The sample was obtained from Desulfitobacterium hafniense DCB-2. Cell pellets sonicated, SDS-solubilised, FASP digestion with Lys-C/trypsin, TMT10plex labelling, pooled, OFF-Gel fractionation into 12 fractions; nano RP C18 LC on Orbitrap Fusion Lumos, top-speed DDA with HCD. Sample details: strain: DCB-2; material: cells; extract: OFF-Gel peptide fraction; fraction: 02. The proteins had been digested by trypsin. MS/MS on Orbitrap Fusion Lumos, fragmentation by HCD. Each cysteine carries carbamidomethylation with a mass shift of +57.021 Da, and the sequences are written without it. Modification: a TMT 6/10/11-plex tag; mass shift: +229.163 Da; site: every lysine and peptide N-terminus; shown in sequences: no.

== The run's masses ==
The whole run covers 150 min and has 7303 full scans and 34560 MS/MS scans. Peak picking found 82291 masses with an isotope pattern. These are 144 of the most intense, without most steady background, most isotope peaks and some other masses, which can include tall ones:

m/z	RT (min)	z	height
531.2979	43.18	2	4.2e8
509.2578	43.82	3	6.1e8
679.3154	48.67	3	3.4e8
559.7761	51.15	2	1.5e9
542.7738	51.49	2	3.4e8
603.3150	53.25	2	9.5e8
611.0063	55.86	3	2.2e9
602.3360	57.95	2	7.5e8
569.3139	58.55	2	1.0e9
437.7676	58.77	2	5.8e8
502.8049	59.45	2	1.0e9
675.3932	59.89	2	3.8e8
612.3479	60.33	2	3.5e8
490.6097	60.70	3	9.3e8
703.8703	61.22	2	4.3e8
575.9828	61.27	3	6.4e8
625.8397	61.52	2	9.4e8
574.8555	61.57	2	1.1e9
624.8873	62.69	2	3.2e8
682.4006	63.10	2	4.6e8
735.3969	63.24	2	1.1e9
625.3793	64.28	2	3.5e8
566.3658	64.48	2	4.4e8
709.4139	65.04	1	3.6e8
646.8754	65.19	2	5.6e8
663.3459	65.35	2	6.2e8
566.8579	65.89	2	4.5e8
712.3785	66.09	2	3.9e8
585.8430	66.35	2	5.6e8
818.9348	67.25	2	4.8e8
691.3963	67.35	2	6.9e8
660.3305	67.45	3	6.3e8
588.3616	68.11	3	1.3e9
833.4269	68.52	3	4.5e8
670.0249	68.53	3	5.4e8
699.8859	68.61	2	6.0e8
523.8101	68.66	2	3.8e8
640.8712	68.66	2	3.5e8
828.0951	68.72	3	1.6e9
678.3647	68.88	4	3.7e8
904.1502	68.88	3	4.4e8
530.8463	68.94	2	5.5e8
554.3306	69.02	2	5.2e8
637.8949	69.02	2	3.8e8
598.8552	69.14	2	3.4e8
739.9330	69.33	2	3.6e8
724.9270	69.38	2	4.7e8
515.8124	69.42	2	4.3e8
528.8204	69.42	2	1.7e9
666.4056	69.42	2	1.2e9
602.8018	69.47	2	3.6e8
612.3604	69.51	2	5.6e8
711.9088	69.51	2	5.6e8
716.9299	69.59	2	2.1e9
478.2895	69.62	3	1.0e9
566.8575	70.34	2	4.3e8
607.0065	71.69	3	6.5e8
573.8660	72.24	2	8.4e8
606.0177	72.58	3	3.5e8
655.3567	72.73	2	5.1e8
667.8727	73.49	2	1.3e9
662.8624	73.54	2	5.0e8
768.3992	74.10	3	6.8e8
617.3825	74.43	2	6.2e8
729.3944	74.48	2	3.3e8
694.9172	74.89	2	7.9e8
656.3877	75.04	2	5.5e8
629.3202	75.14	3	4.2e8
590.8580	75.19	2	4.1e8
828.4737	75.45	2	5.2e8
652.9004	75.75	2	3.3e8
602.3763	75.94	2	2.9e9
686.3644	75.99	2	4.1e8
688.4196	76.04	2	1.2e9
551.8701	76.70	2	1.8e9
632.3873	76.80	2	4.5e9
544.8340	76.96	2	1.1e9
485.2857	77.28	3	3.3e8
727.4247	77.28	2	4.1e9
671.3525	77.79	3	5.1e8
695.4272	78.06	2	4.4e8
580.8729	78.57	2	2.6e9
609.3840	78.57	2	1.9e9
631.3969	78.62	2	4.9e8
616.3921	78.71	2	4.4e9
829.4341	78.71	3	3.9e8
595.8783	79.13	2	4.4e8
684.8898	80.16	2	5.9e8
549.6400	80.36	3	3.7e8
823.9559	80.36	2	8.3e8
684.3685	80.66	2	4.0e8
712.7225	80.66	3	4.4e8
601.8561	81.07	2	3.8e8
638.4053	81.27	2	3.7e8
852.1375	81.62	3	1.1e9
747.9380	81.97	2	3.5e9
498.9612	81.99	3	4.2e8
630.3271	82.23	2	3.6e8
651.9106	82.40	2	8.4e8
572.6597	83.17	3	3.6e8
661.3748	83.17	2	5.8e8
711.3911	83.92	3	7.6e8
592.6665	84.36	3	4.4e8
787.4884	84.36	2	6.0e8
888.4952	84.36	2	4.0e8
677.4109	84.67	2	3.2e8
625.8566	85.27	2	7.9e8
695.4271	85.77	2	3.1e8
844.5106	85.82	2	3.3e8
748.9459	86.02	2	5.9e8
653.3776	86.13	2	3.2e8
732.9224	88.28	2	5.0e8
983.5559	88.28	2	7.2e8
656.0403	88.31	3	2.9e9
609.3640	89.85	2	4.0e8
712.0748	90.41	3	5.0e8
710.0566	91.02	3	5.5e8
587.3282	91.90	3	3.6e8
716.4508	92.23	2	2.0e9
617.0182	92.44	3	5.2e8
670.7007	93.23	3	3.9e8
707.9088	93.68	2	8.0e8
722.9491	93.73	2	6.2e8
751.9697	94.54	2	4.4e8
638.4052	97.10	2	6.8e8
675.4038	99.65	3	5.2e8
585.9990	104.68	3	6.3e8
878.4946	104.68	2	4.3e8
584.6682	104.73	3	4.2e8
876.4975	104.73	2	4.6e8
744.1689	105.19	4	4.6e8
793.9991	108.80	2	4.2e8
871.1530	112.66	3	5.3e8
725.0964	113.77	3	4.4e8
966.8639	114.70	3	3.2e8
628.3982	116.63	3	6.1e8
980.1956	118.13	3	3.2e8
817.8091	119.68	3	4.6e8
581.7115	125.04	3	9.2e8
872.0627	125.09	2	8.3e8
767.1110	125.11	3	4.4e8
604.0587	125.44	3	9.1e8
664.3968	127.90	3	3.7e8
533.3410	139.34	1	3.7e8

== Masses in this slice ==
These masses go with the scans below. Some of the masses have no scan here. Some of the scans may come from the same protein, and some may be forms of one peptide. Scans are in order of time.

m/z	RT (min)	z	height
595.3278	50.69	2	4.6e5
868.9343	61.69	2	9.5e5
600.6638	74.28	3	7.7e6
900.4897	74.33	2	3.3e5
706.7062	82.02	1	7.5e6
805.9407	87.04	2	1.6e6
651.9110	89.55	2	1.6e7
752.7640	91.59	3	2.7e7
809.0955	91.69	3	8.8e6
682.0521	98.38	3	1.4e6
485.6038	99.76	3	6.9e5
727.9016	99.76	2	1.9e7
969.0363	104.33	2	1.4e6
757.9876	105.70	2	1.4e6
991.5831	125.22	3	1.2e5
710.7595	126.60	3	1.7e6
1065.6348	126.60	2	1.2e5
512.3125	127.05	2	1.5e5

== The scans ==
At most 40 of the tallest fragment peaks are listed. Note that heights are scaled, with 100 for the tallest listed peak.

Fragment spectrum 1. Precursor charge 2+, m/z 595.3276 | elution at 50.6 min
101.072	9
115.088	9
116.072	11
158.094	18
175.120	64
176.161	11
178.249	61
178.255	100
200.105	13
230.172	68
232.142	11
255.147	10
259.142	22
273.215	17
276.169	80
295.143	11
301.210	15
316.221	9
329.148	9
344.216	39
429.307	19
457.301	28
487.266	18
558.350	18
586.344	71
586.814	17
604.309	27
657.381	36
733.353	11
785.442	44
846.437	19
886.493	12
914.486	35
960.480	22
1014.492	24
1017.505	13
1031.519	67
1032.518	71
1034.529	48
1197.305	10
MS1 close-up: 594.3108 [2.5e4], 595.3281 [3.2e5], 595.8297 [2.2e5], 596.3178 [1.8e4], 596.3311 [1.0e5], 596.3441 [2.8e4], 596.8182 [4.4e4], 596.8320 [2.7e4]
Suggested sequence: NLQ(deam)AQETR (near certain, 99%)
From: DUF4349 domain-containing protein (Dhaf_2837, B8FXE2)
Peak identities:
101.072	9	immonium Q
115.088	9	?
116.072	11	?
158.094	18	y1-NH3
175.120	64	y1
176.161	11	?
178.249	61	?
178.255	100	?
200.105	13	AQ internal
230.172	68	intact tag
232.142	11	?
255.147	10	?
259.142	22	y2-NH3
273.215	17	?
276.169	80	y2
295.143	11	?
301.210	15	?
316.221	9	a1
329.148	9	Q(deam)AQ internal
344.216	39	b1
429.307	19	a2
457.301	28	b2
487.266	18	?
558.350	18	a3
586.344	71	b3
586.814	17	precursor-NH3^2
604.309	27	y5
657.381	36	b4
733.353	11	y6
785.442	44	b5
846.437	19	y7
886.493	12	a6
914.486	35	b6
960.480	22	?
1014.492	24	?
1017.505	13	?
1031.519	67	?
1032.518	71	?
1034.529	48	?
1197.305	10	?

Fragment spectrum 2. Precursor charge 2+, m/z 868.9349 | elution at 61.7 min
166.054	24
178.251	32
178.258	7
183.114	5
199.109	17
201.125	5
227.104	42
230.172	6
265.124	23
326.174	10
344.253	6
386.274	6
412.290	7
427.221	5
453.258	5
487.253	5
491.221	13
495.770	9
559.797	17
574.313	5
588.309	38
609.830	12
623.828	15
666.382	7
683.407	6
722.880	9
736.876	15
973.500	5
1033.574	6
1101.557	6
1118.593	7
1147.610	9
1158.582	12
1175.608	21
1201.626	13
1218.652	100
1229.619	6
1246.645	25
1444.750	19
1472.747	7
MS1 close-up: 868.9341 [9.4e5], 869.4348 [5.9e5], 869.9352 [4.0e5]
Suggested sequence: RAPESYGAGGAPEVM(ox) (near certain, 99%)
From: DUF4349 domain-containing protein (Dhaf_2837, B8FXE2)
Peak identities:
166.054	24	y1
178.251	32	?
178.258	7	?
183.114	5	?
199.109	17	PE-CO internal
201.125	5	y2-CH4SO
227.104	42	PE internal
230.172	6	intact tag
265.124	23	y2
326.174	10	PEV internal
344.253	6	?
386.274	6	b1
412.290	7	?
427.221	5	y4-CH4SO
453.258	5	?
487.253	5	b7-NH3^2
491.221	13	y4
495.770	9	b7^2
559.797	17	b9^2
574.313	5	?
588.309	38	b10^2
609.830	12	?
623.828	15	b11^2
666.382	7	b4-NH3
683.407	6	b4
722.880	9	?
736.876	15	b13^2
973.500	5	b7-NH3
1033.574	6	?
1101.557	6	b9-NH3
1118.593	7	b9
1147.610	9	a10
1158.582	12	b10-NH3
1175.608	21	b10
1201.626	13	?
1218.652	100	a11
1229.619	6	b11-NH3
1246.645	25	b11
1444.750	19	a13
1472.747	7	b13

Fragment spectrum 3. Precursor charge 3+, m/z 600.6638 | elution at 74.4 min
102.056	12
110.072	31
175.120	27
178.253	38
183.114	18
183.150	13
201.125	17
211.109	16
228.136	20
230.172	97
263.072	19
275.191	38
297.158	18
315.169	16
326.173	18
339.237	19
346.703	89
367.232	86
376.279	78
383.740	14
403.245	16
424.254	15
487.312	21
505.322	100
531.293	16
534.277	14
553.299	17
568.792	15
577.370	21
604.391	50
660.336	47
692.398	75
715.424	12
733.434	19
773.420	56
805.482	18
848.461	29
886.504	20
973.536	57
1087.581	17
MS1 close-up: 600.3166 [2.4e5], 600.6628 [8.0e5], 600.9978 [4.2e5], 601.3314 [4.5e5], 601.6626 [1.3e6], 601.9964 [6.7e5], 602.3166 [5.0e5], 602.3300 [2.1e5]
Suggested sequence: HPIDLM(ox)DEVEK (near certain, 99%)
From: Peptide chain release factor 3 (prfC, B8G1M0)
Peak identities:
102.056	12	immonium E
110.072	31	immonium H
175.120	27	?
178.253	38	?
183.114	18	?
183.150	13	?
201.125	17	?
211.109	16	?
228.136	20	?
230.172	97	intact tag
263.072	19	M(ox)D internal
275.191	38	?
297.158	18	?
315.169	16	?
326.173	18	PID internal
339.237	19	a1
346.703	89	b4^2
367.232	86	b1
376.279	78	y1
383.740	14	?
403.245	16	b5^2
424.254	15	?
487.312	21	y2-H2O
505.322	100	y2
531.293	16	?
534.277	14	b7^2
553.299	17	?
568.792	15	?
577.370	21	b3
604.391	50	y3
660.336	47	y9-NH3^2
692.398	75	b4
715.424	12	y4-H2O
733.434	19	y4
773.420	56	?
805.482	18	b5
848.461	29	y5
886.504	20	?
973.536	57	?
1087.581	17	?

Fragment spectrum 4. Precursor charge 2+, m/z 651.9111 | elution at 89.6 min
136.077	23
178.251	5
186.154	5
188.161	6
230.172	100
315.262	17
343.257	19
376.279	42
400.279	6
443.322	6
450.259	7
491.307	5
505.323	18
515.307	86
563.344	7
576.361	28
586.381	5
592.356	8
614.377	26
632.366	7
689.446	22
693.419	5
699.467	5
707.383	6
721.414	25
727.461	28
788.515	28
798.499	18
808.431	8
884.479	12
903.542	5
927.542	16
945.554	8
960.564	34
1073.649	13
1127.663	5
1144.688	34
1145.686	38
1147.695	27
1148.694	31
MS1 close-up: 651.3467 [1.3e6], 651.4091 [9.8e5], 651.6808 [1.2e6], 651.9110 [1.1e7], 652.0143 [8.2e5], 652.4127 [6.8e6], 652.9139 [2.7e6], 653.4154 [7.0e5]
Suggested sequence: IGDVLAEK (near certain, 99%)
From: Peptide chain release factor 3 (prfC, B8G1M0)
Peak identities:
136.077	23	?
178.251	5	?
186.154	5	?
188.161	6	?
230.172	100	intact tag
315.262	17	a1
343.257	19	b1
376.279	42	y1
400.279	6	b2
443.322	6	?
450.259	7	?
491.307	5	?
505.323	18	y2
515.307	86	b3
563.344	7	?
576.361	28	y3
586.381	5	a4
592.356	8	?
614.377	26	b4
632.366	7	?
689.446	22	y4
693.419	5	?
699.467	5	a5
707.383	6	?
721.414	25	?
727.461	28	b5
788.515	28	y5
798.499	18	b6
808.431	8	?
884.479	12	?
903.542	5	y6
927.542	16	b7
945.554	8	?
960.564	34	y7
1073.649	13	?
1127.663	5	?
1144.688	34	?
1145.686	38	?
1147.695	27	?
1148.694	31	?
Probably mixed in: GYLSAYM(ox)ITDTDK (3+), giving 450.259 = b2 | 491.307 = y2 | 563.344 = b3 | 592.356 = y3 | 707.383 = y4 | 721.414 = b5 | 808.431 = y5 | 884.479 = b6

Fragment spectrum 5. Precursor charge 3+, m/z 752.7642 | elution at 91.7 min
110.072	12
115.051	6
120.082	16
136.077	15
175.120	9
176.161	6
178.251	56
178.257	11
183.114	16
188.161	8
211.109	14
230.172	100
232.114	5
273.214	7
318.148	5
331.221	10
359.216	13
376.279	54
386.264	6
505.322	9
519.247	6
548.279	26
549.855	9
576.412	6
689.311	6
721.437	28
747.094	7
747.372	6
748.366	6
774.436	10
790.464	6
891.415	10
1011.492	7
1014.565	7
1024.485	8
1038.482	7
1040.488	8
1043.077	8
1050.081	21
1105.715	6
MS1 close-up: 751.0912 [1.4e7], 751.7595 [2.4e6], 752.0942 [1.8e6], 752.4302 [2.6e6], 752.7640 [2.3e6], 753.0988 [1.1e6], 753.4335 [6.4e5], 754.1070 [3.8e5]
Suggested sequence: no peptide assigned

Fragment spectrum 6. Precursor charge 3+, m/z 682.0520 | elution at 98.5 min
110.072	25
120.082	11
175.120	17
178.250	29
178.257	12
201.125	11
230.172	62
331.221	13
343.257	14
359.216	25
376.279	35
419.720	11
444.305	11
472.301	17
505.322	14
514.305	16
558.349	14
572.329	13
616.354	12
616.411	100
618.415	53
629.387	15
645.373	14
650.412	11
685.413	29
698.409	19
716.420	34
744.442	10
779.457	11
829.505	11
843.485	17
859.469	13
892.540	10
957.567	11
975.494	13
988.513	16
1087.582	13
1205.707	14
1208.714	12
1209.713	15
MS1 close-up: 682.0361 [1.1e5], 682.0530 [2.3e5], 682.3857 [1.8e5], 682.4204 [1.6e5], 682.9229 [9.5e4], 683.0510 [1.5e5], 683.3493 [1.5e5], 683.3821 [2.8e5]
Suggested sequence: TLNASIQVEDVSQALAR (near certain, 99%)
From: DUF4349 domain-containing protein (Dhaf_2837, B8FXE2)
Peak identities:
110.072	25	?
120.082	11	?
175.120	17	y1
178.250	29	?
178.257	12	?
201.125	11	?
230.172	62	intact tag
331.221	13	b1
343.257	14	?
359.216	25	?
376.279	35	?
419.720	11	?
444.305	11	b2
472.301	17	?
505.322	14	?
514.305	16	?
558.349	14	b3
572.329	13	?
616.354	12	?
616.411	100	?
618.415	53	?
629.387	15	b4
645.373	14	y6
650.412	11	?
685.413	29	?
698.409	19	b5-H2O
716.420	34	b5
744.442	10	y7
779.457	11	?
829.505	11	b6
843.485	17	?
859.469	13	y8
892.540	10	?
957.567	11	b7
975.494	13	?
988.513	16	y9
1087.582	13	y10
1205.707	14	?
1208.714	12	?
1209.713	15	?

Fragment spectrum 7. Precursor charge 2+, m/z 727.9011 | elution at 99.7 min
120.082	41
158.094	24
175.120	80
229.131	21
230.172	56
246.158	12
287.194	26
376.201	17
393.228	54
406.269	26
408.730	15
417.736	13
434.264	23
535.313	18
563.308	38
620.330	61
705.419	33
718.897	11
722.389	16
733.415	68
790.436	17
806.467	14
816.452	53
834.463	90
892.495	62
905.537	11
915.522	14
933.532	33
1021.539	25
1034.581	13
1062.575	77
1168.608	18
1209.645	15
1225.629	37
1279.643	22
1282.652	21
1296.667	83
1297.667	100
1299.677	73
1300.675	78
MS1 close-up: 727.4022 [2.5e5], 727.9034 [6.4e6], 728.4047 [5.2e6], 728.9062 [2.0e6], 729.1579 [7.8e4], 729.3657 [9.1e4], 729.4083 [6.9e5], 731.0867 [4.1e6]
Suggested sequence: GFEGLTVEFAR (near certain, 99%)
From: Phosphopantetheine adenylyltransferase (coaD, B8FTK5)
Peak identities:
120.082	41	immonium F
158.094	24	y1-NH3
175.120	80	y1
229.131	21	y2-NH3
230.172	56	intact tag
246.158	12	y2
287.194	26	b1
376.201	17	y3-NH3
393.228	54	y3
406.269	26	a2
408.730	15	?
417.736	13	?
434.264	23	b2
535.313	18	a3
563.308	38	b3
620.330	61	b4
705.419	33	a5
718.897	11	precursor-H2O^2
722.389	16	y6
733.415	68	b5
790.436	17	?
806.467	14	a6
816.452	53	b6-H2O
834.463	90	b6
892.495	62	y8
905.537	11	a7
915.522	14	b7-H2O
933.532	33	b7
1021.539	25	y9
1034.581	13	a8
1062.575	77	b8
1168.608	18	y10
1209.645	15	b9
1225.629	37	?
1279.643	22	?
1282.652	21	?
1296.667	83	?
1297.667	100	?
1299.677	73	?
1300.675	78	?

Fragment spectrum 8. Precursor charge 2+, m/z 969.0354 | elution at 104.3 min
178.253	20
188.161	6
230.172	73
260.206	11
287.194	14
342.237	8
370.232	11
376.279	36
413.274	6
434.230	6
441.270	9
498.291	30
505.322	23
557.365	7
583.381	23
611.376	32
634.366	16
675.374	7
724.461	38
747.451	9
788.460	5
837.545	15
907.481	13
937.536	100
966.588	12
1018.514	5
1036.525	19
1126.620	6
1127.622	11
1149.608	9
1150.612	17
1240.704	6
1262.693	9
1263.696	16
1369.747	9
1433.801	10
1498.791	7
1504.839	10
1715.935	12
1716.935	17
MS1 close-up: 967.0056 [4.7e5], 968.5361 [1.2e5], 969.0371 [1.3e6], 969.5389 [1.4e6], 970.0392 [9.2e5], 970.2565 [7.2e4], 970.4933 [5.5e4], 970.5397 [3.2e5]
Suggested sequence: unidentified

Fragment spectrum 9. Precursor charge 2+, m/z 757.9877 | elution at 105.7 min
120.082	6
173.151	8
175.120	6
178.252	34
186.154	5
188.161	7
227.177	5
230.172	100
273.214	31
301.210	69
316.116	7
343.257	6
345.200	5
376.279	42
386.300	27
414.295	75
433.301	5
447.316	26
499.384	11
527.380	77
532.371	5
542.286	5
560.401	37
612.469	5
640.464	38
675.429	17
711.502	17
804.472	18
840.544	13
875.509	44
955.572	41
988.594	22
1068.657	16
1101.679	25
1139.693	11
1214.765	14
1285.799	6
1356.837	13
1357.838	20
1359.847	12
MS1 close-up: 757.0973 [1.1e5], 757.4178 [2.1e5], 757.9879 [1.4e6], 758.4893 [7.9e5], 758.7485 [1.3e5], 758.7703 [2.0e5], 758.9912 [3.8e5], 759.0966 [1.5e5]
Suggested sequence: AILIAEDLAK (near certain, 99%)
From: Cobalt transport protein (Dhaf_3887, B8FSB5)
Peak identities:
120.082	6	?
173.151	8	?
175.120	6	?
178.252	34	?
186.154	5	?
188.161	7	?
227.177	5	IL internal
230.172	100	intact tag
273.214	31	a1
301.210	69	b1
316.116	7	AED internal
343.257	6	?
345.200	5	?
376.279	42	y1
386.300	27	a2
414.295	75	b2
433.301	5	?
447.316	26	y2
499.384	11	a3
527.380	77	b3
532.371	5	?
542.286	5	?
560.401	37	y3
612.469	5	a4
640.464	38	b4
675.429	17	y4
711.502	17	b5
804.472	18	y5
840.544	13	b6
875.509	44	y6
955.572	41	b7
988.594	22	y7
1068.657	16	b8
1101.679	25	y8
1139.693	11	b9
1214.765	14	y9
1285.799	6	?
1356.837	13	?
1357.838	20	?
1359.847	12	?

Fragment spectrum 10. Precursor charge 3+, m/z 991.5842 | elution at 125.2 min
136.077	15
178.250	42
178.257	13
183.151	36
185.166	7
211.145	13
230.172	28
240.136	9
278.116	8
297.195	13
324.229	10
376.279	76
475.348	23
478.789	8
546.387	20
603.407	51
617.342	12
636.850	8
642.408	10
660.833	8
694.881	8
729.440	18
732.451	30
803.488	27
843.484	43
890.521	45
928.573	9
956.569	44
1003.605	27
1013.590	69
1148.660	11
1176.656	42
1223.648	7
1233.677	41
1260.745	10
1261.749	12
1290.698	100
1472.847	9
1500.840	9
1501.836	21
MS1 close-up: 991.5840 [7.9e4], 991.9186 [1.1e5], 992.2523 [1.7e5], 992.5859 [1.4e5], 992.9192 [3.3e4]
Suggested sequence: LGIESNIGYGGPLLVGTVLSAEGAVK (near certain, 99%)
From: FMN-binding domain protein (Dhaf_0738, B8FW16)
Peak identities:
136.077	15	immonium Y
178.250	42	?
178.257	13	?
183.151	36	PL-CO internal
185.166	7	?
211.145	13	PL internal
230.172	28	intact tag
240.136	9	?
278.116	8	GYG internal
297.195	13	?
324.229	10	PLL internal
376.279	76	y1
475.348	23	y2
478.789	8	?
546.387	20	y3
603.407	51	y4
617.342	12	?
636.850	8	?
642.408	10	b4
660.833	8	?
694.881	8	?
729.440	18	b5
732.451	30	y5
803.488	27	y6
843.484	43	b6
890.521	45	y7
928.573	9	a7
956.569	44	b7
1003.605	27	y8
1013.590	69	b8
1148.660	11	a9
1176.656	42	b9
1223.648	7	?
1233.677	41	b10
1260.745	10	y11
1261.749	12	y11 iso1
1290.698	100	b11
1472.847	9	a13
1500.840	9	b13
1501.836	21	?

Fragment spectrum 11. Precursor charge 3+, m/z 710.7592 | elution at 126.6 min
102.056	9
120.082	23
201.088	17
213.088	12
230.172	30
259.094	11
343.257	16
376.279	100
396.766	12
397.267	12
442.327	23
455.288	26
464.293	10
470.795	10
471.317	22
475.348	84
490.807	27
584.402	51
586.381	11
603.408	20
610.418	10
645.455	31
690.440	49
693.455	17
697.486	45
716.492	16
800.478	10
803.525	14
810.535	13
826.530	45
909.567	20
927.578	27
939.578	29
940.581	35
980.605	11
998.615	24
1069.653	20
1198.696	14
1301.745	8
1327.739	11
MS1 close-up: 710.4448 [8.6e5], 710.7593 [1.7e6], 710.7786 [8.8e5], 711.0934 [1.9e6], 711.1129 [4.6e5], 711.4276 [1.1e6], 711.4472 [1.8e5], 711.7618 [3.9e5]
Suggested sequence: IQLLETAAEELSQVK (near certain, 99%)
From: Phosphopantetheine adenylyltransferase (coaD, B8FTK5)
Peak identities:
102.056	9	immonium E
120.082	23	?
201.088	17	AE internal
213.088	12	?
230.172	30	intact tag
259.094	11	EE internal
343.257	16	b1
376.279	100	y1
396.766	12	?
397.267	12	?
442.327	23	?
455.288	26	?
464.293	10	?
470.795	10	?
471.317	22	b2
475.348	84	y2
490.807	27	?
584.402	51	b3
586.381	11	y3-NH3
603.408	20	y3
610.418	10	?
645.455	31	?
690.440	49	y4
693.455	17	?
697.486	45	b4
716.492	16	?
800.478	10	?
803.525	14	y5
810.535	13	?
826.530	45	b5
909.567	20	b6-H2O
927.578	27	b6
939.578	29	?
940.581	35	?
980.605	11	b7-H2O
998.615	24	b7
1069.653	20	b8
1198.696	14	b9
1301.745	8	?
1327.739	11	b10

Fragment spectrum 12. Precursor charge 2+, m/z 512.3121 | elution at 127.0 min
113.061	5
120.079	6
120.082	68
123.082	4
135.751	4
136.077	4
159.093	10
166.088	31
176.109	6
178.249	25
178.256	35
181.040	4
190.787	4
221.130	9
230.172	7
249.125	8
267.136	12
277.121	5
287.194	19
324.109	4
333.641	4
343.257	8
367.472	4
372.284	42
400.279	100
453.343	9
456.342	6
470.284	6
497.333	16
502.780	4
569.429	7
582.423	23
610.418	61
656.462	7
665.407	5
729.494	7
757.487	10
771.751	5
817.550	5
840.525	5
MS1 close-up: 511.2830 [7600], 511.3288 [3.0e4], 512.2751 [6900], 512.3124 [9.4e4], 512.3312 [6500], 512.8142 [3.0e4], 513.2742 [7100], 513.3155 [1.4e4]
Suggested sequence: GIPIFTF (near certain, 99%)
From: Peptide chain release factor 3 (prfC, B8G1M0)
Peak identities:
113.061	5	?
120.079	6	?
120.082	68	immonium F
123.082	4	?
135.751	4	?
136.077	4	?
159.093	10	?
166.088	31	y1
176.109	6	?
178.249	25	?
178.256	35	?
181.040	4	?
190.787	4	?
221.130	9	?
230.172	7	intact tag
249.125	8	y2-H2O
267.136	12	y2
277.121	5	?
287.194	19	b1
324.109	4	?
333.641	4	?
343.257	8	?
367.472	4	?
372.284	42	a2
400.279	100	b2
453.343	9	?
456.342	6	?
470.284	6	?
497.333	16	b3
502.780	4	?
569.429	7	?
582.423	23	a4
610.418	61	b4
656.462	7	?
665.407	5	?
729.494	7	a5
757.487	10	b5
771.751	5	?
817.550	5	?
840.525	5	b6-H2O

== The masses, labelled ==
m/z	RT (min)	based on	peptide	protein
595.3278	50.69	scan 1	NLQ(deam)AQETR	DUF4349 domain-containing protein (B8FXE2)
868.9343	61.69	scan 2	RAPESYGAGGAPEVM(ox)	DUF4349 domain-containing protein (B8FXE2)
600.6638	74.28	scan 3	HPIDLM(ox)DEVEK	prfC
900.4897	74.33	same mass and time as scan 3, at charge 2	HPIDLM(ox)DEVEK	prfC
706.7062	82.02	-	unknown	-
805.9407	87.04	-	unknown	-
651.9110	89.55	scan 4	IGDVLAEK	prfC
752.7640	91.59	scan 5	unknown	-
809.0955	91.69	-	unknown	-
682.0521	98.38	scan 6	TLNASIQVEDVSQALAR	DUF4349 domain-containing protein (B8FXE2)
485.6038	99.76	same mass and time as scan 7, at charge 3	GFEGLTVEFAR	coaD
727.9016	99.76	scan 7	GFEGLTVEFAR	coaD
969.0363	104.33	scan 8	unknown	-
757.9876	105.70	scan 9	AILIAEDLAK	Cobalt transport protein (B8FSB5)
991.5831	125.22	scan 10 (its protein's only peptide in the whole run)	LGIESNIGYGGPLLVGTVLSAEGAVK	FMN-binding domain protein (B8FW16) (rests on one peptide)
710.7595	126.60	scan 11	IQLLETAAEELSQVK	coaD
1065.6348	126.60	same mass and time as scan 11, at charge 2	IQLLETAAEELSQVK	coaD
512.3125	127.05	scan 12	GIPIFTF	prfC

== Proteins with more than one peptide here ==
- Scans 1, 2 and 6: 3 peptides of DUF4349 domain-containing protein (Dhaf_2837, B8FXE2). These scans cover residues 153-167, 218-234 and 307-314 of its 439 residues.
- Scans 3, 4 and 12: 3 peptides of Peptide chain release factor 3 (prfC, B8G1M0). These scans cover residues 133-139, 149-159 and 374-381 of its 529 residues.
- Scans 7 and 11: 2 peptides of Phosphopantetheine adenylyltransferase (coaD, B8FTK5). These scans cover residues 51-65 and 68-78 of its 163 residues.